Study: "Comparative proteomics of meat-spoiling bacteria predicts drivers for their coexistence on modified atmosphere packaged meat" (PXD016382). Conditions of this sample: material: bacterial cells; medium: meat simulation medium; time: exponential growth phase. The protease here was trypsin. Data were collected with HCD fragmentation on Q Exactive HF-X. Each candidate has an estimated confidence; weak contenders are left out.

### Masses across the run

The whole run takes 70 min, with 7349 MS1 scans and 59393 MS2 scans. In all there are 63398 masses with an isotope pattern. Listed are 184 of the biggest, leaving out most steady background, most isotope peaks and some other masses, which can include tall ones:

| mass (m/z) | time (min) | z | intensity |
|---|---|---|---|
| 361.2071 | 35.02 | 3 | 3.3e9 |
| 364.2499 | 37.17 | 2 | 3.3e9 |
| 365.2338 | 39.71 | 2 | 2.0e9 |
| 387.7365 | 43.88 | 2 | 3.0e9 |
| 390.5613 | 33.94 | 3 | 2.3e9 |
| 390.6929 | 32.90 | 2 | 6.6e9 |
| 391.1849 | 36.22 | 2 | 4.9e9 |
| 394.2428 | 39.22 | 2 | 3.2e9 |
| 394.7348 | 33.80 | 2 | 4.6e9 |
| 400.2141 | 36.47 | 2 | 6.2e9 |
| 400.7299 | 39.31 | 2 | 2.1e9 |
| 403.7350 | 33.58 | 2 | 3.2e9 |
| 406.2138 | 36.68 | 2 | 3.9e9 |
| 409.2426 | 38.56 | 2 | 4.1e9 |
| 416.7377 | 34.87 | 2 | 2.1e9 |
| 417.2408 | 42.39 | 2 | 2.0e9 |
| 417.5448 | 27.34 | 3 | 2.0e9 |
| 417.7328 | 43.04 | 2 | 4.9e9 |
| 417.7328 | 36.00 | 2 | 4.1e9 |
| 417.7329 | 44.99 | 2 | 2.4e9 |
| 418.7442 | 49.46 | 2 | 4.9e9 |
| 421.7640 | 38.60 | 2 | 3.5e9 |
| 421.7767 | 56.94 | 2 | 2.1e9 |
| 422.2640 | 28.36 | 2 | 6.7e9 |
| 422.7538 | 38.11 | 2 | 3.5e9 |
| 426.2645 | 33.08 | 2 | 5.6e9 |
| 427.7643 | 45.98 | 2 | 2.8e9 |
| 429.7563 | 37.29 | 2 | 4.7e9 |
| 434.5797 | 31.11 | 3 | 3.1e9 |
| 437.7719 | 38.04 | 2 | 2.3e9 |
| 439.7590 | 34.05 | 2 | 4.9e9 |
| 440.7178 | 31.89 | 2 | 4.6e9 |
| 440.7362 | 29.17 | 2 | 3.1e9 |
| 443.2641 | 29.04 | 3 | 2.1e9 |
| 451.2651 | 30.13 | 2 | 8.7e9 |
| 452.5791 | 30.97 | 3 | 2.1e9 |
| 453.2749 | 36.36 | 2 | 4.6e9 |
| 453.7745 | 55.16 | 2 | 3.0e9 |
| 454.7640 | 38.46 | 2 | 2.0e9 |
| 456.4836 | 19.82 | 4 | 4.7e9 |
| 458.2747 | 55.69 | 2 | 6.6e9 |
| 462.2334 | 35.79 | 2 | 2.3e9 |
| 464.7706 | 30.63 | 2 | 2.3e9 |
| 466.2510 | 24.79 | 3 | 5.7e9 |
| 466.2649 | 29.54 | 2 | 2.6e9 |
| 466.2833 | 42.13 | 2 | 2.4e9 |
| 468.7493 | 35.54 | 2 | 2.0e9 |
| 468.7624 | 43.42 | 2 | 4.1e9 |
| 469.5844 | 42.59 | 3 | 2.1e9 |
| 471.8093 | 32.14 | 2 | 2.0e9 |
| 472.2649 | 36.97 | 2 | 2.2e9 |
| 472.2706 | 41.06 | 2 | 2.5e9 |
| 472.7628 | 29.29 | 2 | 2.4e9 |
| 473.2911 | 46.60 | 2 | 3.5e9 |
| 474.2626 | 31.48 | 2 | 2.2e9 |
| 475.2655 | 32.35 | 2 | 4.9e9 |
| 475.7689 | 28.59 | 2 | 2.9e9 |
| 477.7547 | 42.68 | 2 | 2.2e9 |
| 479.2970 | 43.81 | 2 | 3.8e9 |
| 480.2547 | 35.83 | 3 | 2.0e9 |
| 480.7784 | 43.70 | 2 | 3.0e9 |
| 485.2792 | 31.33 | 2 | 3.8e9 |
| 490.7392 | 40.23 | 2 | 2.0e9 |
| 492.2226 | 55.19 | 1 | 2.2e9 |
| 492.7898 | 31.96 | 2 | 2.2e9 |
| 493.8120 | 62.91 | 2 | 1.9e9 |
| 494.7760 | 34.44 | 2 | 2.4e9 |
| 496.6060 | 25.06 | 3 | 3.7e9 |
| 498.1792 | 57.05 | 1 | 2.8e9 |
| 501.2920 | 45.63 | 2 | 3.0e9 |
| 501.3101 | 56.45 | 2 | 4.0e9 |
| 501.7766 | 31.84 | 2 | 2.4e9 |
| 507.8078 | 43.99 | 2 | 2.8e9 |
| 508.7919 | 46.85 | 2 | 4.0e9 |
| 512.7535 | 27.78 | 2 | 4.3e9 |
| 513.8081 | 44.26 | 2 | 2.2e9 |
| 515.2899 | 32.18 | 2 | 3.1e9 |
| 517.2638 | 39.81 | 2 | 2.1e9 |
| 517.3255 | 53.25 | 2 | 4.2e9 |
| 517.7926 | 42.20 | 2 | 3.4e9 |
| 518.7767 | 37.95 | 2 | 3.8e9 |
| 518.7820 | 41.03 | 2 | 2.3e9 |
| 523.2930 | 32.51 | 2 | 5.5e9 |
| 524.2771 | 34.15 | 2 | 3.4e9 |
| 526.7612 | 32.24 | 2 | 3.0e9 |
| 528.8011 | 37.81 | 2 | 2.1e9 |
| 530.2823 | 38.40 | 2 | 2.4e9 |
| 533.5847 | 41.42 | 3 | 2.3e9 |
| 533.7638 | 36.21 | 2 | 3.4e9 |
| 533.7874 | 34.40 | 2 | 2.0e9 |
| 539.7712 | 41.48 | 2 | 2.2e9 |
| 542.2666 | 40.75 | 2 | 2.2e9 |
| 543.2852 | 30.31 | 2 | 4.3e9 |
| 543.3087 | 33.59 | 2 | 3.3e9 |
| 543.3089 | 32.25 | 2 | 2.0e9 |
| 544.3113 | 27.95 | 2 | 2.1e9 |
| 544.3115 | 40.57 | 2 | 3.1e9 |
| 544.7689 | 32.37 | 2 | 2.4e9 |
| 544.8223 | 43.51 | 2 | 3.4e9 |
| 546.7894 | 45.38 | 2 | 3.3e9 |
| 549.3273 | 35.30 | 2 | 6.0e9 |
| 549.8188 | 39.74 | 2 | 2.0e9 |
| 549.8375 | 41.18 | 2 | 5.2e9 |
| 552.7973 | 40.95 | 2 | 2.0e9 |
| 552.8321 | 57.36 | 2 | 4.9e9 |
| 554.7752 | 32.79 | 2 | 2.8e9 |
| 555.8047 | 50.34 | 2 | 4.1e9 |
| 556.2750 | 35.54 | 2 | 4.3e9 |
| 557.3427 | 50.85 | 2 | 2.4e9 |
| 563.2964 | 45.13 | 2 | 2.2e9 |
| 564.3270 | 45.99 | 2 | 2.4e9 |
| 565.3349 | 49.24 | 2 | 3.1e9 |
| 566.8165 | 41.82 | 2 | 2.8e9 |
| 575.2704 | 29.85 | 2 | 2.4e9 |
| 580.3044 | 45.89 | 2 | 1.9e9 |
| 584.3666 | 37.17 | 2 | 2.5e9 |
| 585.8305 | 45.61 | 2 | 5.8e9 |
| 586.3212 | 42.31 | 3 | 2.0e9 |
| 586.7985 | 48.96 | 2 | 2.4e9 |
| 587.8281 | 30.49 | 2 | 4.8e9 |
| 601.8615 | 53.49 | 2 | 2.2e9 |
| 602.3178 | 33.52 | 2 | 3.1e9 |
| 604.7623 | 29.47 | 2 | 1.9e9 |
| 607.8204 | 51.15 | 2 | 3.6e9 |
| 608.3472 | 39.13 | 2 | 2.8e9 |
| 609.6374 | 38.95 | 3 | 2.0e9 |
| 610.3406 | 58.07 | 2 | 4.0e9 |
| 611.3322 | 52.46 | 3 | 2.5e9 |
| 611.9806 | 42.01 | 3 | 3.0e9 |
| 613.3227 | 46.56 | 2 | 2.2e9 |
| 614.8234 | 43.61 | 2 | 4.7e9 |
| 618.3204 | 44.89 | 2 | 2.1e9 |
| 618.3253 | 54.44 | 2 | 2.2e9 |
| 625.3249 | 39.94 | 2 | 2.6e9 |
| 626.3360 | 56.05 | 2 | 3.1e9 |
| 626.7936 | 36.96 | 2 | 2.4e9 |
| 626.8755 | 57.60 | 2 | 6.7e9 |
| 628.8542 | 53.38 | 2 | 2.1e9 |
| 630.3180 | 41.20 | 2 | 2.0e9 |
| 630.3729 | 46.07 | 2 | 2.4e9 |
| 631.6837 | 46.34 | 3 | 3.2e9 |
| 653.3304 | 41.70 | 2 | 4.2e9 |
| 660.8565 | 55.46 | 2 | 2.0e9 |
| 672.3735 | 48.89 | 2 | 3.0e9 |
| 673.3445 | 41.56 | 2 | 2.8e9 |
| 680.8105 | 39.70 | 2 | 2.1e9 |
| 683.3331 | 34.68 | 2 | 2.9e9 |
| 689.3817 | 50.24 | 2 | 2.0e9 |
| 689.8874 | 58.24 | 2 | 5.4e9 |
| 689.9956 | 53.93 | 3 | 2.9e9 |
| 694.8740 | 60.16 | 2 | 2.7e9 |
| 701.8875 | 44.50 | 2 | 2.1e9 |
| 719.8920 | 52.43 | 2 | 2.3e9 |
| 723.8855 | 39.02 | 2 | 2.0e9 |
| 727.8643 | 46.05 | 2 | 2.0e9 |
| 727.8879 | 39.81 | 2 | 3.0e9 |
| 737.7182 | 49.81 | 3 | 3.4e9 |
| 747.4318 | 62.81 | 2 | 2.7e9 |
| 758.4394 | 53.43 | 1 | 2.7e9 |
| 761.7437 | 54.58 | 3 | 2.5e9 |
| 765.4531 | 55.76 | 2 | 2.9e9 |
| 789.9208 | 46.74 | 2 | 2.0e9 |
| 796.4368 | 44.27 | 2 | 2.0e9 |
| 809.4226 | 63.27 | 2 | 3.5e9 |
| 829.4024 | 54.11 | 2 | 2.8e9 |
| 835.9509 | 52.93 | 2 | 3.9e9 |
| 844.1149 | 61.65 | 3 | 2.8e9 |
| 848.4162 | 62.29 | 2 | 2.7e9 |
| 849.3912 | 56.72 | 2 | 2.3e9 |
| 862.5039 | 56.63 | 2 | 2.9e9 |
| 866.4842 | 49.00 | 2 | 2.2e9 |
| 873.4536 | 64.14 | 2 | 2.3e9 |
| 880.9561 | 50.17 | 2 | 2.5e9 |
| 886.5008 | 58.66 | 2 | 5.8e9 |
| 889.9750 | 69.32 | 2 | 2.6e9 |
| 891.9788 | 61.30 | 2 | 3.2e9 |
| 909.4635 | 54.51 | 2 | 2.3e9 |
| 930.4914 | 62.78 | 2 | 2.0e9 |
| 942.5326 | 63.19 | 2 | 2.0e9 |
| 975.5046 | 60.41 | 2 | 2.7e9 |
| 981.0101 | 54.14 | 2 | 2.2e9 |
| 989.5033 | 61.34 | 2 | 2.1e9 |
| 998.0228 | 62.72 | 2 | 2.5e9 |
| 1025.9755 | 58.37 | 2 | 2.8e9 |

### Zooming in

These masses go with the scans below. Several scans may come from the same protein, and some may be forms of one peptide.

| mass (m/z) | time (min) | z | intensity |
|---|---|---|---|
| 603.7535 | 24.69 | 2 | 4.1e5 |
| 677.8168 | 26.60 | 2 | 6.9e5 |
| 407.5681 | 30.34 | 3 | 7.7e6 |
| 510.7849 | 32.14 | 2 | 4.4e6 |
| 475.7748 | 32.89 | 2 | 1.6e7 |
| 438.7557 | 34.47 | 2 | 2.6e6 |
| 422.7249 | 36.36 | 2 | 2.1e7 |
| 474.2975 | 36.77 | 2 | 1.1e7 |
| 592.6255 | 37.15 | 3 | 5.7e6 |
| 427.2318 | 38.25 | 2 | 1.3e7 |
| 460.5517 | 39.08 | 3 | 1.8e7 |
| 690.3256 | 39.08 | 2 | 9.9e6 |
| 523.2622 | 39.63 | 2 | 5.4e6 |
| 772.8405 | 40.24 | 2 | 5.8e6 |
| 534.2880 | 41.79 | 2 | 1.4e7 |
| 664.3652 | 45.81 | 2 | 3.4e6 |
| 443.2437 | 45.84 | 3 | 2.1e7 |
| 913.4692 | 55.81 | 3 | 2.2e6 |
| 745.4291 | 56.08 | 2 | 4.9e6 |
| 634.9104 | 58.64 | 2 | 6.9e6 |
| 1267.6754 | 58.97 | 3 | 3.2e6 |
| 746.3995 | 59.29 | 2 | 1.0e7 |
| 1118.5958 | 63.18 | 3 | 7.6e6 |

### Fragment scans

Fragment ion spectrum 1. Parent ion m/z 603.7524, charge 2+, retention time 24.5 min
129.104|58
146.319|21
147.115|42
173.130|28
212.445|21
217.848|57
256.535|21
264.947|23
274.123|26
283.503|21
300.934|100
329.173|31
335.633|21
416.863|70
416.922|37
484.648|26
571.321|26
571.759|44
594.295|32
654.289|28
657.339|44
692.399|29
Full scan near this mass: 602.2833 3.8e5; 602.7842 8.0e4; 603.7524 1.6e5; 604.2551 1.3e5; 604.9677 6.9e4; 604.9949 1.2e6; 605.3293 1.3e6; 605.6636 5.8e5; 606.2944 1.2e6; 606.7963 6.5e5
Candidates: unassigned

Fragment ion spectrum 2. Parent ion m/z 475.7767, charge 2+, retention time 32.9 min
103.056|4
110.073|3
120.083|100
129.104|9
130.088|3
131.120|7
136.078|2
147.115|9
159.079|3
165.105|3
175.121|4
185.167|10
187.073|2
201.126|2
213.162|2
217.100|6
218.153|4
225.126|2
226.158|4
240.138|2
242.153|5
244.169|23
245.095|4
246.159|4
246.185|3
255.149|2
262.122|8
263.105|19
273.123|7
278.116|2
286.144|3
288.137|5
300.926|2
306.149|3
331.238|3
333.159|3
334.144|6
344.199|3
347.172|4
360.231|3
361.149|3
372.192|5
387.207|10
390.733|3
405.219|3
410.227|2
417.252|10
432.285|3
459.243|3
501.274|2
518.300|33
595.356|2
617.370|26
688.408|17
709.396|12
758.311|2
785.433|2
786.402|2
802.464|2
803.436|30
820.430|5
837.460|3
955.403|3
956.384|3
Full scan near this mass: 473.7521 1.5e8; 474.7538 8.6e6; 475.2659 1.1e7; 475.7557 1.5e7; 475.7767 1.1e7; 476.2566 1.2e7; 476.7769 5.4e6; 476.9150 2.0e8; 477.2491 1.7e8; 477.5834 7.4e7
Candidates:
1) LQNYTIAK (fairly confident)
Fragment ions: 129.10: y1-H2O | 130.09: y1-NH3 | 136.08: Y immonium | 147.12: y1 | 201.13: y2-NH3 | 218.15: y2 | 225.13: b2-NH3 | 242.15: b2 | 331.24: y3 | 410.23: y7-H2O^2+ | 432.29: y4 | 595.36: y5 | 709.40: y6 | 820.43: y7-NH3 | 837.46: y7
Further peaks fit a co-eluting peptide: FNAVTGNVK [z=2] - 246.19: y2 | 262.12: b2 | 333.16: b3 | 360.23: y3 | 417.25: y4 | 518.30: y5 | 617.37: y6 | 688.41: y7

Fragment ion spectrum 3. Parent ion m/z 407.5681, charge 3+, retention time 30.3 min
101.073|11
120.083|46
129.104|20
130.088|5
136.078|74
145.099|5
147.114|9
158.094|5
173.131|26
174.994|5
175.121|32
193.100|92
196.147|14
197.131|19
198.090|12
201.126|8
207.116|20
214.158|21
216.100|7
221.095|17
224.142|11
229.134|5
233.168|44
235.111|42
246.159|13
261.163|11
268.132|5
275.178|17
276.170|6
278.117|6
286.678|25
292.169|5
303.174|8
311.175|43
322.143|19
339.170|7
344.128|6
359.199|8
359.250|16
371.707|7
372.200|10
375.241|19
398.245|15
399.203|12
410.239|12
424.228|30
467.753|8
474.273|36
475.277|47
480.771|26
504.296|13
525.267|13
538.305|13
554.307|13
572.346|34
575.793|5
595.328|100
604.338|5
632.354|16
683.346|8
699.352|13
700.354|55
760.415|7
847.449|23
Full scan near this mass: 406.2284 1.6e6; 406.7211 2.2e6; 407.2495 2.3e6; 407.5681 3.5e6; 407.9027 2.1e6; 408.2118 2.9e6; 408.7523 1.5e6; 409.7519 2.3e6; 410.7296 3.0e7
Candidates:
1) IFLSQQSNKR (confident)
Fragment ions: 101.07: Q immonium | 120.08: F immonium | 158.09: y1-NH3 | 175.12: y1 | 233.17: a2 | 261.16: b2 | 371.71: y6-H2O^2+ | 372.20: y6-NH3^2+ | 424.23: y7^2+ | 480.77: y8^2+ | 504.30: y4 | 554.31: y9^2+ | 632.35: y5 | 760.42: y6 | 847.45: y7

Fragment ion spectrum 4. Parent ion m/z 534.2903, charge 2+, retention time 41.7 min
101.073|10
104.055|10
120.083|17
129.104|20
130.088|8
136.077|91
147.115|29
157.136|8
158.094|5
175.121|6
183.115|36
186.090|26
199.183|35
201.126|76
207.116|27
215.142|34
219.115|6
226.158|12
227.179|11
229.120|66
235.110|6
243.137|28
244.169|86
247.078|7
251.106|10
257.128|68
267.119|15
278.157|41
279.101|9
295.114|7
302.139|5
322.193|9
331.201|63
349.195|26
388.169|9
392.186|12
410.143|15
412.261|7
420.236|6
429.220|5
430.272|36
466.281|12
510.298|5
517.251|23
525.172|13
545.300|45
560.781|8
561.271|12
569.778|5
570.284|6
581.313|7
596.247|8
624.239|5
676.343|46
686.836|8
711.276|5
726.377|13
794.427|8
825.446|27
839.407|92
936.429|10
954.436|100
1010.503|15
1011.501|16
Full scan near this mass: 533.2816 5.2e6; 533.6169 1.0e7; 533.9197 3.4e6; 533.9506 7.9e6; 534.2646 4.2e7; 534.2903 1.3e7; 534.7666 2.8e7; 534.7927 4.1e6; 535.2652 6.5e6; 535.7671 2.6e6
Candidates:
1) LEVSESYLK (confident)
Fragment ions: 129.10: y1-H2O | 130.09: y1-NH3 | 136.08: Y immonium | 147.12: y1 | 215.14: a2 | 243.14: b2 | 510.30: y4 | 726.38: y6 | 825.45: y7
Further peaks fit a co-eluting peptide: IDYMDVSPK [z=2] - 229.12: b2 | 244.17: y2 | 331.20: y3 | 392.19: b3 | 430.27: y4 | 545.30: y5 | 676.34: y6 | 839.41: y7 | 954.44: y8

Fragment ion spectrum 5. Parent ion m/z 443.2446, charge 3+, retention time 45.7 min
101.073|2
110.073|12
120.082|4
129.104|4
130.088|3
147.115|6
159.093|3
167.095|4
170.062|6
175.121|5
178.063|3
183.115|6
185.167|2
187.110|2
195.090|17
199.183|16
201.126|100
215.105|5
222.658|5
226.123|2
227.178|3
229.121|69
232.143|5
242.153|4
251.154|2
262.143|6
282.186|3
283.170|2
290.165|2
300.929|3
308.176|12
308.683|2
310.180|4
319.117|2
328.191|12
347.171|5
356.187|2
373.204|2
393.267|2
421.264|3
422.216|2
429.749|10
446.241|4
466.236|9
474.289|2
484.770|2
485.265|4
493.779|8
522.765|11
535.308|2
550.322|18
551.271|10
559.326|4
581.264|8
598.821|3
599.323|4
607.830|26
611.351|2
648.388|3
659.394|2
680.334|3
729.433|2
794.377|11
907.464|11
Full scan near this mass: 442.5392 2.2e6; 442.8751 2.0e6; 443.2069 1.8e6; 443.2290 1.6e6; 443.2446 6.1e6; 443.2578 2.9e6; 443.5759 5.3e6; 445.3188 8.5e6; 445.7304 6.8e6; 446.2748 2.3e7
Candidates:
1) LLGHINVDGFDK (confident)
Fragment ions: 110.07: H immonium | 120.08: F immonium | 129.10: y1-H2O | 130.09: y1-NH3 | 147.12: y1 | 199.18: a2 | 227.18: b2 | 262.14: y2 | 308.18: internal LGH | 393.27: a4 | 421.26: b4 | 422.22: internal GHIN | 466.24: y4 | 522.77: y9^2+ | 551.27: y10^2+ | 581.26: y5 | 648.39: b6 | 680.33: y6 | 794.38: y7 | 907.46: y8

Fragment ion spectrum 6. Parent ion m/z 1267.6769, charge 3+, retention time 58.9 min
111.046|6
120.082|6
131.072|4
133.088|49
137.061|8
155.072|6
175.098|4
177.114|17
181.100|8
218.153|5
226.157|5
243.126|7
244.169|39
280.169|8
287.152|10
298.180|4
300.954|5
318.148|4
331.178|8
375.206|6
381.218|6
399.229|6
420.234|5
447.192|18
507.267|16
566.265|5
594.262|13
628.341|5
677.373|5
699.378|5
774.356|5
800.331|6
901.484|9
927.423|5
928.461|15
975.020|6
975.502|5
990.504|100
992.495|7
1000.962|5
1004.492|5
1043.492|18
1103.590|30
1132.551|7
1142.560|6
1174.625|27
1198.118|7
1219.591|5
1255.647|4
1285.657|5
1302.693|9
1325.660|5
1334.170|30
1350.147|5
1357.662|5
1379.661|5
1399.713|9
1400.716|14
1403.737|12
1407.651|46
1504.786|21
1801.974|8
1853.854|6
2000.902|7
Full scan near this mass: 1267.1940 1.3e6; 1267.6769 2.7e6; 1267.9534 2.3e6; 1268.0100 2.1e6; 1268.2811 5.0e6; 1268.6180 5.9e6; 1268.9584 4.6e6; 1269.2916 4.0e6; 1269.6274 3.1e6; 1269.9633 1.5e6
Candidates: no confident match

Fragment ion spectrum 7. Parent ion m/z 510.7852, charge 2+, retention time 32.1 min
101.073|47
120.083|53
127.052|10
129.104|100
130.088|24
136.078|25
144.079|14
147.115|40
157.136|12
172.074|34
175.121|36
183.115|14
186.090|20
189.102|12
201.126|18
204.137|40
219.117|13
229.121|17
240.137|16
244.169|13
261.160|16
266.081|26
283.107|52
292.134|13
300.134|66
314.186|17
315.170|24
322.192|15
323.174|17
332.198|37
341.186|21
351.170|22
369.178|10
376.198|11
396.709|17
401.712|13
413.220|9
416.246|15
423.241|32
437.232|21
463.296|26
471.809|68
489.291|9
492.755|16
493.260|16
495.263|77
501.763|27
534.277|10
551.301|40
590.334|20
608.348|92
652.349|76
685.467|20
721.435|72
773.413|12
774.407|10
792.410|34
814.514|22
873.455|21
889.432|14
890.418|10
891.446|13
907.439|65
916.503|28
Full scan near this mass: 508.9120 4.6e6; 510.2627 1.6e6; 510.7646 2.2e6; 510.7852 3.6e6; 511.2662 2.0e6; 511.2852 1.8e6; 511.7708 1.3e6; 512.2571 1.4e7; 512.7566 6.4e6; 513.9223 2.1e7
Candidates:
1) NGQILYQGK (confident)
Fragment ions: 101.07: Q immonium | 129.10: y1-H2O | 130.09: y1-NH3 | 136.08: Y immonium | 144.08: a2 | 147.12: y1 | 172.07: b2 | 204.14: y2 | 283.11: b3-NH3 | 300.13: b3 | 314.19: y3-H2O | 315.17: y3-NH3 | 332.20: y3 | 413.22: b4 | 495.26: y4 | 608.35: y5 | 721.44: y6

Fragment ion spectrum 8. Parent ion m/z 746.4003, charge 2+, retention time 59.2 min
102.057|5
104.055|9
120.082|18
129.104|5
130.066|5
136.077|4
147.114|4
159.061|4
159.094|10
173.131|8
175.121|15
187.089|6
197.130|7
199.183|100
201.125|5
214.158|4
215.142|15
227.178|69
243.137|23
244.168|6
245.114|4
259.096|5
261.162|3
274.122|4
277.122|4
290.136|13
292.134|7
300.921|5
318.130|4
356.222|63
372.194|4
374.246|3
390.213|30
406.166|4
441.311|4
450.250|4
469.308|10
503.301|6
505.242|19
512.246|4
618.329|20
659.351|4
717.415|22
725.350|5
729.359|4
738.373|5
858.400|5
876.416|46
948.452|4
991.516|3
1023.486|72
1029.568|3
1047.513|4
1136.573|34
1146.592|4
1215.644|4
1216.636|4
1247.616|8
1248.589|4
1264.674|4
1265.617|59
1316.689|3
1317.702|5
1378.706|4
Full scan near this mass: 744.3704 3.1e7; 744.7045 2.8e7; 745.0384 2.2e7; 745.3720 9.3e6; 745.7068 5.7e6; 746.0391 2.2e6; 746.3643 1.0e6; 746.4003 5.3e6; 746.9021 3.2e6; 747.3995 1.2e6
Candidates:
1) IIELFEELDSQR (confident)
Fragment ions: 102.06: E immonium | 120.08: F immonium | 175.12: y1 | 199.18: a2 | 215.14: internal IE-CO | 227.18: b2 | 243.14: internal IE | 259.10: internal EE | 261.16: internal LF | 277.12: internal FE | 356.22: b3 | 390.21: y3 | 406.17: internal FEE | 441.31: a4 | 469.31: b4 | 505.24: y4 | 512.25: y8^2+ | 618.33: y5 | 729.36: y6-H2O | 858.40: y7-H2O | 876.42: y7 | 1023.49: y8 | 1136.57: y9 | 1247.62: y10-H2O | 1248.59: y10-NH3 | 1265.62: y10 | 1378.71: y11
Further peaks fit a co-eluting peptide: QLAEDGMTMLVVTHEMGFAR [z=3] - 450.25: y4 | 948.45: y8 | 1047.51: y9 | 1146.59: y10

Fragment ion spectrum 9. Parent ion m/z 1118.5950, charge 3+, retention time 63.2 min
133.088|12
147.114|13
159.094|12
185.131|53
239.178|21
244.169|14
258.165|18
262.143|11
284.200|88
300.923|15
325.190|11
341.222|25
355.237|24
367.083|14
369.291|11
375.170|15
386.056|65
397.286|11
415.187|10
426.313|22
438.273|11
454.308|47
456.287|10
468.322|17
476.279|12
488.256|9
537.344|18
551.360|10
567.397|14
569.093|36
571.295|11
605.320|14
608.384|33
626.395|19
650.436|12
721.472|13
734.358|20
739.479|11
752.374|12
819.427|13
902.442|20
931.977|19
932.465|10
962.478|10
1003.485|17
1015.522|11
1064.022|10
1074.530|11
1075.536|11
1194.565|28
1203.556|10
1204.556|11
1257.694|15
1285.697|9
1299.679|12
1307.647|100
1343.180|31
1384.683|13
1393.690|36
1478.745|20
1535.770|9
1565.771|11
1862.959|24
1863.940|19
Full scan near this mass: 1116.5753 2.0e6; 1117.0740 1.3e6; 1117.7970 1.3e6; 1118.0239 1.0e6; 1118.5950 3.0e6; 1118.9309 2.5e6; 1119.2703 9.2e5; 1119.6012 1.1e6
Candidates:
1) IAVLGLTAPYNLTYPSLGWKPYDVDETIDK selected as M+1 (confident)
Fragment ions: 147.11: y1 | 159.09: W immonium | 185.13: b2 | 262.14: y2 | 284.20: b3 | 341.22: internal AVLG | 369.29: a4 | 375.17: internal PYN | 397.29: b4 | 426.31: a5 | 454.31: b5 | 476.28: y4 | 488.26: internal PYNL | 567.40: b6 | 605.32: y5 | 650.44: b7-H2O | 721.47: b8-H2O | 739.48: b8 | 752.37: internal PYNLTY | 819.43: y7 | 931.98: y16^2+ | 1064.02: y18^2+ | 1194.57: y10 | 1307.65: y22^2+ | 1343.18: y23^2+ | 1384.68: y24-H2O^2+ | 1393.69: y24^2+ | 1478.75: y26^2+ | 1565.77: y13 | 1862.96: y16

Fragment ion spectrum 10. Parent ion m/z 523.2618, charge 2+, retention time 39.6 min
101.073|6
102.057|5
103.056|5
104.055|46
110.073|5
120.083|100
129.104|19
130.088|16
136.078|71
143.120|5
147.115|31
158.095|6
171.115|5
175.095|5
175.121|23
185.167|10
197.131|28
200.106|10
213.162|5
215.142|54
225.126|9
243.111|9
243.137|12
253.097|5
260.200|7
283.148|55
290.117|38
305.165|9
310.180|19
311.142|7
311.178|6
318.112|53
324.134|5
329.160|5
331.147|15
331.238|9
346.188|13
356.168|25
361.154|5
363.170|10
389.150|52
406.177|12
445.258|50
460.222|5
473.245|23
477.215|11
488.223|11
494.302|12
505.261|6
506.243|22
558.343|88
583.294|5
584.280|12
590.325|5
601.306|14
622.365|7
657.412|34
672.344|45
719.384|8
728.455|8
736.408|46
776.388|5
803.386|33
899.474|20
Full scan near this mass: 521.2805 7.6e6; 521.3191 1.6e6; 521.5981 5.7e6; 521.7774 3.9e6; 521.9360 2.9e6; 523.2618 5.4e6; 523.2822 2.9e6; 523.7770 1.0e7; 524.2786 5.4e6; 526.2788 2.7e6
Candidates:
1) ELMAQYYK (confident)
Fragment ions: 101.07: Q immonium | 102.06: a1 | 104.06: M immonium | 129.10: y1-H2O | 130.09: y1-NH3 | 136.08: Y immonium | 147.12: y1 | 215.14: a2 | 225.13: b2-H2O | 243.14: b2 | 310.18: y2 | 331.15: internal MAQ | 346.19: a3 | 356.17: b3-H2O | 363.17: internal AQY | 473.25: y3 | 583.29: y4-H2O | 584.28: y4-NH3 | 601.31: y4 | 672.34: y5 | 803.39: y6
Further peaks fit a co-eluting peptide: FYNQYALK [z=2] - 260.20: y2 | 311.14: b2 | 331.24: y3 | 494.30: y4 | 622.37: y5 | 736.41: y6 | 899.47: y7

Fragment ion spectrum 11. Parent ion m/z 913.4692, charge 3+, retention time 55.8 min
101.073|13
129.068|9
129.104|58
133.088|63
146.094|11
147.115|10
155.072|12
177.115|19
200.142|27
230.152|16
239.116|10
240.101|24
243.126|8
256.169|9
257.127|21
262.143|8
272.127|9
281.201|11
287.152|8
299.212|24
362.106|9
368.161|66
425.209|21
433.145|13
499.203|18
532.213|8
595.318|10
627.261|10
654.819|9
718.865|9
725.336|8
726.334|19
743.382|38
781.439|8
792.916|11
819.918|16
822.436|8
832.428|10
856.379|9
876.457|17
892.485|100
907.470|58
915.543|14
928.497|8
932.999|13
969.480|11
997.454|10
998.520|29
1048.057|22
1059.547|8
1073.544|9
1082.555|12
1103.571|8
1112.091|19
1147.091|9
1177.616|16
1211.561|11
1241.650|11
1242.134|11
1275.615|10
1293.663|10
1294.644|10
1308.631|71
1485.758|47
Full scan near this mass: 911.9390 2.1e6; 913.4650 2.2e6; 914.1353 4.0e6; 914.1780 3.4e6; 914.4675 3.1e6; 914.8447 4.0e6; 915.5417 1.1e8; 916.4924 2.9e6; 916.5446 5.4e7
Candidates:
1) QQQMQVMIITTKPEEMVQGIYDK (confident)
Fragment ions: 101.07: a1 | 129.10: y1-H2O | 147.12: y1 | 230.15: internal TK | 239.12: b2-H2O | 240.10: b2-NH3 | 257.13: b2 | 262.14: y2 | 368.16: b3-NH3 | 425.21: y3 | 499.20: b4-NH3 | 595.32: y5 | 627.26: b5-NH3 | 654.82: y11^2+ | 718.87: y12^2+ | 726.33: b6-NH3 | 819.92: y14^2+ | 822.44: y7 | 856.38: b7-H2O | 876.46: y15^2+ | 907.47: precursor-H2O^3+ | 933.00: y16^2+ | 969.48: b8-H2O | 998.52: y17^2+ | 1048.06: y18^2+ | 1082.56: b9-H2O | 1103.57: y19-NH3^2+ | 1112.09: y19^2+ | 1177.62: y20^2+ | 1211.56: y10 | 1241.65: y21^2+ | 1308.63: y11

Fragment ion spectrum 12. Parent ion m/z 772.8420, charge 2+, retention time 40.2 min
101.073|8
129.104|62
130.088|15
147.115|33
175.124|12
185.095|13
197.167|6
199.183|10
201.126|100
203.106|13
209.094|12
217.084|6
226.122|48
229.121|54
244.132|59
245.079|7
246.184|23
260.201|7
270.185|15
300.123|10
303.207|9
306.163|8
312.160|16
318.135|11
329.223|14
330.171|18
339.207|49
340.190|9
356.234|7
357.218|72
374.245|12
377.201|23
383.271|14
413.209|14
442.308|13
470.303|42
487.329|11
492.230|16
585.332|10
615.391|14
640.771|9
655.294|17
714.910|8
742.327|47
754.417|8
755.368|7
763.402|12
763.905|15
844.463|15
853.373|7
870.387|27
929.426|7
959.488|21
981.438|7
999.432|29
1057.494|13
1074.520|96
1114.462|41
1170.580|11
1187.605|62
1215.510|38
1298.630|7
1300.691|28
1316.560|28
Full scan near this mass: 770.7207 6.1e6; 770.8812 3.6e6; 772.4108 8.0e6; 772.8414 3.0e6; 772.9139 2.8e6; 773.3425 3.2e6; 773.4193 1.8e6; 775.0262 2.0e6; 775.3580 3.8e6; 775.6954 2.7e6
Candidates:
1) DITTDEQSYDAMR (confident)
Fragment ions: 101.07: Q immonium | 201.13: a2 | 229.12: b2 | 300.12: internal TTD-H2O | 306.16: y2 | 312.16: b3-H2O | 318.14: internal TTD | 330.17: b3 | 377.20: y3 | 413.21: b4-H2O | 492.23: y4 | 655.29: y5 | 742.33: y6 | 870.39: y7 | 999.43: y8 | 1114.46: y9 | 1215.51: y10 | 1316.56: y11

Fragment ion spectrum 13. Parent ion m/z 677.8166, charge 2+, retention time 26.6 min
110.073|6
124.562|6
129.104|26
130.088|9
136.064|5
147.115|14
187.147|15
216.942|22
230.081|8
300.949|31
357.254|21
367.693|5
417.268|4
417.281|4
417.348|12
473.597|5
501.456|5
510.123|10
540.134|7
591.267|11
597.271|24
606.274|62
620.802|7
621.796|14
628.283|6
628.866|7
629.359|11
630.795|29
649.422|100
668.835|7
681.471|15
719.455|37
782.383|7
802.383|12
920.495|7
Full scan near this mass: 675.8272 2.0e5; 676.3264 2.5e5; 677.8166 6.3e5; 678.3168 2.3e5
Candidates: none found

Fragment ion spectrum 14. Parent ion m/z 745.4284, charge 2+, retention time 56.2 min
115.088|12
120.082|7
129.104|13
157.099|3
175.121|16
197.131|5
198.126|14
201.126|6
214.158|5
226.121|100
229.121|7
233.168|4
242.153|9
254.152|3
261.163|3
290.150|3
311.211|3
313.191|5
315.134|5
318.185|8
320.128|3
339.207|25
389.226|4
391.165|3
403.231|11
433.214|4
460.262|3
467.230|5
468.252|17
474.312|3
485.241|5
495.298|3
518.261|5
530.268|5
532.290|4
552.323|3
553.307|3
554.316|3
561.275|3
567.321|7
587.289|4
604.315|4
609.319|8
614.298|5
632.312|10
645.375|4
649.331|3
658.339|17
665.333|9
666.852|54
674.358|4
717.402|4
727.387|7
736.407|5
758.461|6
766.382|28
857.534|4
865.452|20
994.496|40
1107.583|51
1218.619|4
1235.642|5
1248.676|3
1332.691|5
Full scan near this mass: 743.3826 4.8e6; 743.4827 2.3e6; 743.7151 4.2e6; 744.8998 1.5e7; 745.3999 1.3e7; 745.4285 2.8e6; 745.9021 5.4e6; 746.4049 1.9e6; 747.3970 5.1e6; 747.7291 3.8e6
Candidates: no reliable match

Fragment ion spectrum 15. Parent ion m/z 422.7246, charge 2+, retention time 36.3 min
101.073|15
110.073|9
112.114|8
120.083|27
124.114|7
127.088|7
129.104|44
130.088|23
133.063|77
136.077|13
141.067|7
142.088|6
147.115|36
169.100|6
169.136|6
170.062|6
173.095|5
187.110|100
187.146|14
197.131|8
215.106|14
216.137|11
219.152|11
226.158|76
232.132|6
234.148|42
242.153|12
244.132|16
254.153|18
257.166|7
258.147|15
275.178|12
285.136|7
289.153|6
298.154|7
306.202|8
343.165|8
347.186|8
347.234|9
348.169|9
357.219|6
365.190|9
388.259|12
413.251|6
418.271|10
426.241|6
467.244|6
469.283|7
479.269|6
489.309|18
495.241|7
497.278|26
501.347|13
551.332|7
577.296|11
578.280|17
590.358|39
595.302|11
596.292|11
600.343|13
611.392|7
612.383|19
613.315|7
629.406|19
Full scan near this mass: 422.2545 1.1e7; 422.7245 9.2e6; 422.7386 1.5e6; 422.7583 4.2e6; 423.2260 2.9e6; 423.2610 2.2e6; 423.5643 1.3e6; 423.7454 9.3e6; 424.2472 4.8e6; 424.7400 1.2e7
Candidates:
1) QVHFTVN (fairly confident)
Fragment ions: 101.07: a1 | 110.07: H immonium | 120.08: F immonium | 133.06: y1 | 215.11: y2-NH3 | 232.13: y2 | 298.15: b5-H2O^2+ | 347.19: b3-H2O | 348.17: b3-NH3 | 365.19: b3 | 495.24: b4-NH3 | 595.30: b5-H2O | 596.29: b5-NH3 | 613.32: b5

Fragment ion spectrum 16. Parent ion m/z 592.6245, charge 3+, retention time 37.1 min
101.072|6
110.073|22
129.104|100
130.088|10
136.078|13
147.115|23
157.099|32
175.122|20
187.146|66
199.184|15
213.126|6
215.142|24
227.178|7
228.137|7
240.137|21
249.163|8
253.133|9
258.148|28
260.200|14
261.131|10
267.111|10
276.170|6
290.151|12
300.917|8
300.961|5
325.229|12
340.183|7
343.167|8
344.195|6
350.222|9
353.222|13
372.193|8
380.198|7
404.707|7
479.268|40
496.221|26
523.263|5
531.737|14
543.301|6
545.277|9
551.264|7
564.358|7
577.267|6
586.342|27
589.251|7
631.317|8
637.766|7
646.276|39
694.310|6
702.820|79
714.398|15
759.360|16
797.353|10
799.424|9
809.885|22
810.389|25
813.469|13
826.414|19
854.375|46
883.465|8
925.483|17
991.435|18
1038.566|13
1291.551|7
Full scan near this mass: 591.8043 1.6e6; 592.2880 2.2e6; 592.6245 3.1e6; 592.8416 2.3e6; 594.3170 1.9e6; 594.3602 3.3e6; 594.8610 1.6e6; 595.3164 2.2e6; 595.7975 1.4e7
Candidates:
1) GVTIINDAHGGYTGEDR selected as M+1 (confident)
Fragment ions: 110.07: H immonium | 129.10: a2 | 136.08: Y immonium | 157.10: b2 | 175.12: y1 | 187.15: internal TI-CO | 199.18: internal II-CO | 215.14: internal TI | 227.18: internal II | 228.14: internal IN | 240.14: b3-H2O | 258.15: b3 | 290.15: y2 | 343.17: internal IND | 353.22: b4-H2O | 496.22: y9^2+ | 531.74: y10^2+ | 577.27: y5 | 589.25: y11^2+ | 637.77: y12-NH3^2+ | 646.28: y12^2+ | 694.31: y13-NH3^2+ | 702.82: y13^2+ | 759.36: y14^2+ | 797.35: y7 | 809.89: y15^2+ | 810.39: y15^2+ 13C | 854.38: y8 | 991.44: y9 | 1291.55: y12

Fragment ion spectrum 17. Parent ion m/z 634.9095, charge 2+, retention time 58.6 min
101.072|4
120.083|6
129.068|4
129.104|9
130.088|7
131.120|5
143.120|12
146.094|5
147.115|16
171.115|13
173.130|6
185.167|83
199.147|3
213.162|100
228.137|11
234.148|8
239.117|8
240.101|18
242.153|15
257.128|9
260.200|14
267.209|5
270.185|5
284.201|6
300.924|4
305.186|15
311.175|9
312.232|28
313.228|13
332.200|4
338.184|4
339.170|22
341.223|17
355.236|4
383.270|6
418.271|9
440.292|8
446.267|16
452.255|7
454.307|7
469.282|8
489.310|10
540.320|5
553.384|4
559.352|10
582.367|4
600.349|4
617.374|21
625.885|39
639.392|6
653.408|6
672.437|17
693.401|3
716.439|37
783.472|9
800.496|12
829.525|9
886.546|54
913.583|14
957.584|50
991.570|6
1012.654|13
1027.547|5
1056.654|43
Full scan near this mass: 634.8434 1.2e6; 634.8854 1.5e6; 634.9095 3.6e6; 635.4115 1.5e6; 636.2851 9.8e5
Candidates:
1) LVVAGIVQAIASK (confident)
Fragment ions: 101.07: Q immonium | 129.07: internal AG | 129.10: y1-H2O | 130.09: y1-NH3 | 143.12: internal VA-CO | 147.12: y1 | 171.12: internal VA | 185.17: a2 | 199.15: internal VV | 213.16: b2 | 228.14: internal VQ | 234.15: y2 | 242.15: internal AGI | 270.19: internal VVA | 305.19: y3 | 312.23: b3 | 341.22: internal IVQ | 383.27: b4 | 418.27: y4 | 440.29: b5 | 489.31: y5 | 600.35: y6-NH3 | 617.37: y6 | 716.44: y7 | 829.53: y8 | 886.55: y9 | 957.58: y10 | 1056.65: y11
Further peaks fit a co-eluting peptide: QQVLQLLGELK [z=2] - 257.13: b2 | 260.20: y2 | 446.27: y4 | 469.28: b4 | 559.35: y5 | 672.44: y6 | 800.50: y7 | 913.58: y8 | 1012.65: y9

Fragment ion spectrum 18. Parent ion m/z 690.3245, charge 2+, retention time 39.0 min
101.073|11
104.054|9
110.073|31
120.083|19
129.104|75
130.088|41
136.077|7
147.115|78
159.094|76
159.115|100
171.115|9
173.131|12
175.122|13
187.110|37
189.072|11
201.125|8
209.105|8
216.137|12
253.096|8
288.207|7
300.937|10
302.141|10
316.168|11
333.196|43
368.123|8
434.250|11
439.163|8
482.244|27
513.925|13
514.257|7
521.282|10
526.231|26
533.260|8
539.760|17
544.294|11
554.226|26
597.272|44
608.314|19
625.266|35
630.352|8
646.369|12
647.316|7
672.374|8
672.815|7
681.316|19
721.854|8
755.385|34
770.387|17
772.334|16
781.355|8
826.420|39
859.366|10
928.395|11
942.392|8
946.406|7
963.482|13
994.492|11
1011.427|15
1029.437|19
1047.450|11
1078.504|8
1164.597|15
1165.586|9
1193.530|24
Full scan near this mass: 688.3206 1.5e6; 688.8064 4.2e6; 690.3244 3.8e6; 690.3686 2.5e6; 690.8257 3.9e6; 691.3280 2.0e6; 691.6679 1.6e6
Candidates:
1) SVDDHAFSSTWK (confident)
Fragment ions: 110.07: H immonium | 120.08: F immonium | 129.10: y1-H2O | 130.09: y1-NH3 | 147.12: y1 | 159.09: W immonium | 159.12: a2 | 187.11: b2 | 209.11: internal HA | 253.10: internal DH | 302.14: b3 | 316.17: y2-NH3 | 333.20: y2 | 368.12: internal DDH | 434.25: y3 | 439.16: internal DDHA | 482.24: y8^2+ | 521.28: y4 | 526.23: a5 | 539.76: y9^2+ | 554.23: b5 | 597.27: y10^2+ | 608.31: y5 | 625.27: b6 | 681.32: precursor-H2O^2+ | 755.39: y6 | 772.33: b7 | 826.42: y7 | 859.37: b8 | 928.40: b9-H2O | 946.41: b9 | 963.48: y8 | 1029.44: b10-H2O | 1047.45: b10 | 1078.50: y9 | 1193.53: y10

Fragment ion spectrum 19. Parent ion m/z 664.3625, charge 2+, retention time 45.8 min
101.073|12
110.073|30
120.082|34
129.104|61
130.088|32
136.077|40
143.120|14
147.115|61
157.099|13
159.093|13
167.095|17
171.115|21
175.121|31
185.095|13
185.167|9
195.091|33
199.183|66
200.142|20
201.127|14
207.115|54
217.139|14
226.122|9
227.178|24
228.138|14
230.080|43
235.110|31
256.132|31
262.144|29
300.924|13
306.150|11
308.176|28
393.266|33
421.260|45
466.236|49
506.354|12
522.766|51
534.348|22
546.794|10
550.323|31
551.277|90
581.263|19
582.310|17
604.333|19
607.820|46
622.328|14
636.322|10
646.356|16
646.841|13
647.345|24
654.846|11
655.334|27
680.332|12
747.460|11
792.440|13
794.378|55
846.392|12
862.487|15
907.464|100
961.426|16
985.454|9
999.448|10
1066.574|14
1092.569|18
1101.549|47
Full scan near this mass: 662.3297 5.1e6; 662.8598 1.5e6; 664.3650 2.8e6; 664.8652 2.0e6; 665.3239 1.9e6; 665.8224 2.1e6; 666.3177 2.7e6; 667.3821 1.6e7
Same neutral mass as scan 5, at another charge and at about the same time. Shared peaks include scan 5's y2, y4, y5, y6, y7, y8, y9^2+ and y10^2+.
Candidates:
1) LLGHINVDGFDK (confident)
Fragment ions: 110.07: H immonium | 120.08: F immonium | 129.10: y1-H2O | 130.09: y1-NH3 | 143.12: internal LG-CO | 147.12: y1 | 167.10: internal GH-CO | 171.12: internal LG | 195.09: internal GH | 199.18: a2 | 200.14: internal IN-CO | 227.18: b2 | 228.14: internal IN | 262.14: y2 | 308.18: internal LGH | 393.27: a4 | 421.26: b4 | 466.24: y4 | 506.35: a5 | 522.77: y9^2+ | 534.35: b5 | 551.28: y10^2+ | 581.26: y5 | 607.82: y11^2+ | 680.33: y6 | 747.46: b7 | 794.38: y7 | 862.49: b8 | 907.46: y8 | 1066.57: b10 | 1101.55: y10

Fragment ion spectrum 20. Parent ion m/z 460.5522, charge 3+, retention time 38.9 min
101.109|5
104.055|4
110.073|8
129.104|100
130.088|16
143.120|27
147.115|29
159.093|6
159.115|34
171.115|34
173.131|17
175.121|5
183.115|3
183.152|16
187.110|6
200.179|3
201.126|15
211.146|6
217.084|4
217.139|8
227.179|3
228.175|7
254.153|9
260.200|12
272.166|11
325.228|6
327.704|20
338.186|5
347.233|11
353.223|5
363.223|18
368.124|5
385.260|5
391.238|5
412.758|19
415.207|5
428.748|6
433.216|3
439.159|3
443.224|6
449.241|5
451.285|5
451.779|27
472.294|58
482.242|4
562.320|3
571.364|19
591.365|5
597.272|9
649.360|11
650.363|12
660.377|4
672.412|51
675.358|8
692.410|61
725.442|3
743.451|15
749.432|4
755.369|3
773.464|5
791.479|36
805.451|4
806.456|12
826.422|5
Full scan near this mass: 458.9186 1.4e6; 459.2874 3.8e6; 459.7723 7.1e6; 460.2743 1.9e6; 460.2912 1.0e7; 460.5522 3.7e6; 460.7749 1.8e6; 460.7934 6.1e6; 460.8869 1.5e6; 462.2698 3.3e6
The same neutral mass as scan 18, in a different charge state and at about the same time. The peaks in common include scan 18's b2, y1, y7, y8^2+ and y10^2+.
Candidates:
1) SVDDHAFSSTWK (fairly confident)
Fragment ions: 101.11: K immonium | 110.07: H immonium | 129.10: y1-H2O | 130.09: y1-NH3 | 147.12: y1 | 159.09: W immonium | 159.12: a2 | 187.11: b2 | 482.24: y8^2+ | 597.27: y10^2+ | 826.42: y7

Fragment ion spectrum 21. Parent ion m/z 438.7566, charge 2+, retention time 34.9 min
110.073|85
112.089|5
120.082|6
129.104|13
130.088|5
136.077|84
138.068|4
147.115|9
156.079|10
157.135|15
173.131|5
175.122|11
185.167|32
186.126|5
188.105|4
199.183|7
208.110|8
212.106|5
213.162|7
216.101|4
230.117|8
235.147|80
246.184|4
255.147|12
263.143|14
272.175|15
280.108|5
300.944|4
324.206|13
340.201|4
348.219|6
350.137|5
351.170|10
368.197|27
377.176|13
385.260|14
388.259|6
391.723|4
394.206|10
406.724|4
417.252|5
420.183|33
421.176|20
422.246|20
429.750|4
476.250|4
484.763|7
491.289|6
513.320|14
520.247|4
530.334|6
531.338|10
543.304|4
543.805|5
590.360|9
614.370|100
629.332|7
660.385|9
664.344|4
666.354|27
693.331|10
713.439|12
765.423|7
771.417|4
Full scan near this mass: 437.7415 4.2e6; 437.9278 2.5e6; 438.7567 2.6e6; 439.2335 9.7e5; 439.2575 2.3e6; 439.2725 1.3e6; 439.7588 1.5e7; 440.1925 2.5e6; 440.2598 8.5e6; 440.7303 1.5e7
Candidates:
1) YVTQIPR (tentative)
2) YVTQLPR (doubtful)
The sequence fits with Ile and with Leu.
Fragment ions under the best match: 112.09: R-NH3 immonium | 136.08: Y immonium | 175.12: y1 | 212.11: internal TQ-H2O | 230.12: internal TQ | 235.15: a2 | 255.15: y2-NH3 | 263.14: b2 | 272.18: y2 | 348.22: y6-H2O^2+ | 385.26: y3 | 429.75: precursor-H2O^2+ | 513.32: y4 | 614.37: y5 | 713.44: y6

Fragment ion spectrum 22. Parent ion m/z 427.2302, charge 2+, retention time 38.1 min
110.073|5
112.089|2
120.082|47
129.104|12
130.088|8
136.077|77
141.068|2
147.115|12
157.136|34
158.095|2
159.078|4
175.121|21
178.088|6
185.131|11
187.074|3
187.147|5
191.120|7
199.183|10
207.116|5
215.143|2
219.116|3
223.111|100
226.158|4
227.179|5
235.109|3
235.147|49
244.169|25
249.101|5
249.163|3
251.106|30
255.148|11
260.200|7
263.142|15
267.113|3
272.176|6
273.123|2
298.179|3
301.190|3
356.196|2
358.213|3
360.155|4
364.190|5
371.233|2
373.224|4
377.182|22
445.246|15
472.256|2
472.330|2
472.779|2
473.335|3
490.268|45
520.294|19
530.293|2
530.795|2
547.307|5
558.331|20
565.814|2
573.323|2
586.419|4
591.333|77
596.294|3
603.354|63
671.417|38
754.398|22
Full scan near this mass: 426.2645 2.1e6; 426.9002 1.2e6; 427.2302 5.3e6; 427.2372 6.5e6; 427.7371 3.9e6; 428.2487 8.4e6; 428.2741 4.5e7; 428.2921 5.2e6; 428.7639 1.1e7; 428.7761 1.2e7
Candidates:
1) SYLLSDR (confident)
Fragment ions: 112.09: R-NH3 immonium | 136.08: Y immonium | 158.10: y1-NH3 | 175.12: y1 | 199.18: internal LL-CO | 223.11: a2 | 227.18: internal LL | 251.11: b2 | 273.12: y2-NH3 | 360.16: y3-NH3 | 364.19: b3 | 377.18: y3 | 472.26: y4-H2O | 490.27: y4 | 603.35: y5
Further peaks fit a co-eluting peptide: VYAFTPR [z=2] - 263.14: b2 | 272.18: y2 | 373.22: y3 | 520.29: y4 | 591.33: y5 | 754.40: y6

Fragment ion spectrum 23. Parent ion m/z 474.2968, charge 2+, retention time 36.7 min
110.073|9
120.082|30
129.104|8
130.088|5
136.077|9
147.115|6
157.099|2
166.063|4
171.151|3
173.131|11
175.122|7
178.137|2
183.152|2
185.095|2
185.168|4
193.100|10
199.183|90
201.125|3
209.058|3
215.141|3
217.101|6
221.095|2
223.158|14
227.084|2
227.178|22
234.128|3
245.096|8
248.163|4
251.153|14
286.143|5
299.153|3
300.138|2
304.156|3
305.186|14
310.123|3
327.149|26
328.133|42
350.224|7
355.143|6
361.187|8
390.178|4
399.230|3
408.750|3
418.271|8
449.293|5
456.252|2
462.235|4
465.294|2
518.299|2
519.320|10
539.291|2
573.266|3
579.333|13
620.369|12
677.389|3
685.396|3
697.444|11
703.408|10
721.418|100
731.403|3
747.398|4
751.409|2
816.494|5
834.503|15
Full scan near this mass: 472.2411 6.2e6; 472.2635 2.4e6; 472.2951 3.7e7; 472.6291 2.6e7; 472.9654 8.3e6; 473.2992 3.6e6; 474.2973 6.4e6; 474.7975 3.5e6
Candidates:
1) IITTTLGTK (confident)
Fragment ions: 129.10: y1-H2O | 130.09: y1-NH3 | 147.12: y1 | 199.18: a2 | 201.13: y4-NH3^2+ | 215.14: internal IT | 227.18: b2 | 248.16: y2 | 286.14: internal TTT-H2O | 304.16: internal TTT | 305.19: y3 | 408.75: y8-H2O^2+ | 418.27: y4 | 465.29: precursor-H2O^2+ | 519.32: y5 | 620.37: y6 | 703.41: y7-H2O | 721.42: y7 | 816.49: y8-H2O | 834.50: y8

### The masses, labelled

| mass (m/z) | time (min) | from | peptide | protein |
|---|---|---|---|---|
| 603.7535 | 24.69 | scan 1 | unknown | - |
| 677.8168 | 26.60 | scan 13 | unknown | - |
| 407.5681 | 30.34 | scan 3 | IFLSQQSNKR | Rrf2 family transcriptional regulator (A0A9Q3SYV8) |
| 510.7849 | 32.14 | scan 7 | NGQILYQGK | 5'-nucleotidase family protein in cluster with NagD-like phosphatase (A0ABM9V1V7) |
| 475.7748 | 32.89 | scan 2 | LQNYTIAK | Rrf2 family transcriptional regulator (A0A9Q3SYV8) |
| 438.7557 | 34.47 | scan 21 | YVTQIPR (I or L uncertain) | 5'-nucleotidase family protein in cluster with NagD-like phosphatase (A0ABM9V1V7) |
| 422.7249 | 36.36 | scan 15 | QVHFTVN | Rrf2 family transcriptional regulator (A0A9Q3SYV8) |
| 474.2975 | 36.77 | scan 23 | IITTTLGTK | 5'-nucleotidase family protein in cluster with NagD-like phosphatase (A0ABM9V1V7) |
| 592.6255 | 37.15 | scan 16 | GVTIINDAHGGYTGEDR selected as M+1 | Integral membrane protein (A0A9Q3XTL2) |
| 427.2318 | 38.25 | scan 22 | SYLLSDR | Rrf2 family transcriptional regulator (A0A9Q3SYV8) |
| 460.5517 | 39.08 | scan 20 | SVDDHAFSSTWK | Integral membrane protein (A0A9Q3XTL2) |
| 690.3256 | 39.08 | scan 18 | SVDDHAFSSTWK | Integral membrane protein (A0A9Q3XTL2) |
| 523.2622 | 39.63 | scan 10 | ELMAQYYK | 5'-nucleotidase family protein in cluster with NagD-like phosphatase (A0ABM9V1V7) |
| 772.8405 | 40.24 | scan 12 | DITTDEQSYDAMR | 5'-nucleotidase family protein in cluster with NagD-like phosphatase (A0ABM9V1V7) |
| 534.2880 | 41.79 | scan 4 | LEVSESYLK | Rrf2 family transcriptional regulator (A0A9Q3SYV8) |
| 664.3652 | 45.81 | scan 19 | LLGHINVDGFDK | Rrf2 family transcriptional regulator (A0A9Q3SYV8) |
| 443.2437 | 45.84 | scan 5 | LLGHINVDGFDK | Rrf2 family transcriptional regulator (A0A9Q3SYV8) |
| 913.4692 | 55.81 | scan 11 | QQQMQVMIITTKPEEMVQGIYDK | Integral membrane protein (A0A9Q3XTL2) |
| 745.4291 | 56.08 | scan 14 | unknown | - |
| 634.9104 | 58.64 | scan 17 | LVVAGIVQAIASK | Rrf2 family transcriptional regulator (A0A9Q3SYV8) |
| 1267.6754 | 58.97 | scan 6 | unknown | - |
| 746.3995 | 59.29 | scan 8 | IIELFEELDSQR | 5'-nucleotidase family protein in cluster with NagD-like phosphatase (A0ABM9V1V7) |
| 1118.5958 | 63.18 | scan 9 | IAVLGLTAPYNLTYPSLGWKPYDVDETIDK selected as M+1 | 5'-nucleotidase family protein in cluster with NagD-like phosphatase (A0ABM9V1V7) |

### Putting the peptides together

- Scans 2, 3, 4, 5, 15, 17, 19 and 22: 7 peptides of Rrf2 family transcriptional regulator (C122C_1666, A0A9Q3SYV8). These scans cover residues 28-43, 49-61, 99-108, 138-157 and 162-168 of its 168 residues.
- Scans 7, 8, 9, 10, 12, 21 and 23: 7 peptides of 5'-nucleotidase family protein in cluster with NagD-like phosphatase (C122C_1267, A0ABM9V1V7). These scans cover residues 122-160, 276-295, 347-358, 389-397 and 437-444 of its 450 residues.
- Scans 11, 16, 18 and 20: 3 peptides of Integral membrane protein (C122C_0567, A0A9Q3XTL2). These scans cover residues 201-223, 227-243 and 264-275 of its 288 residues.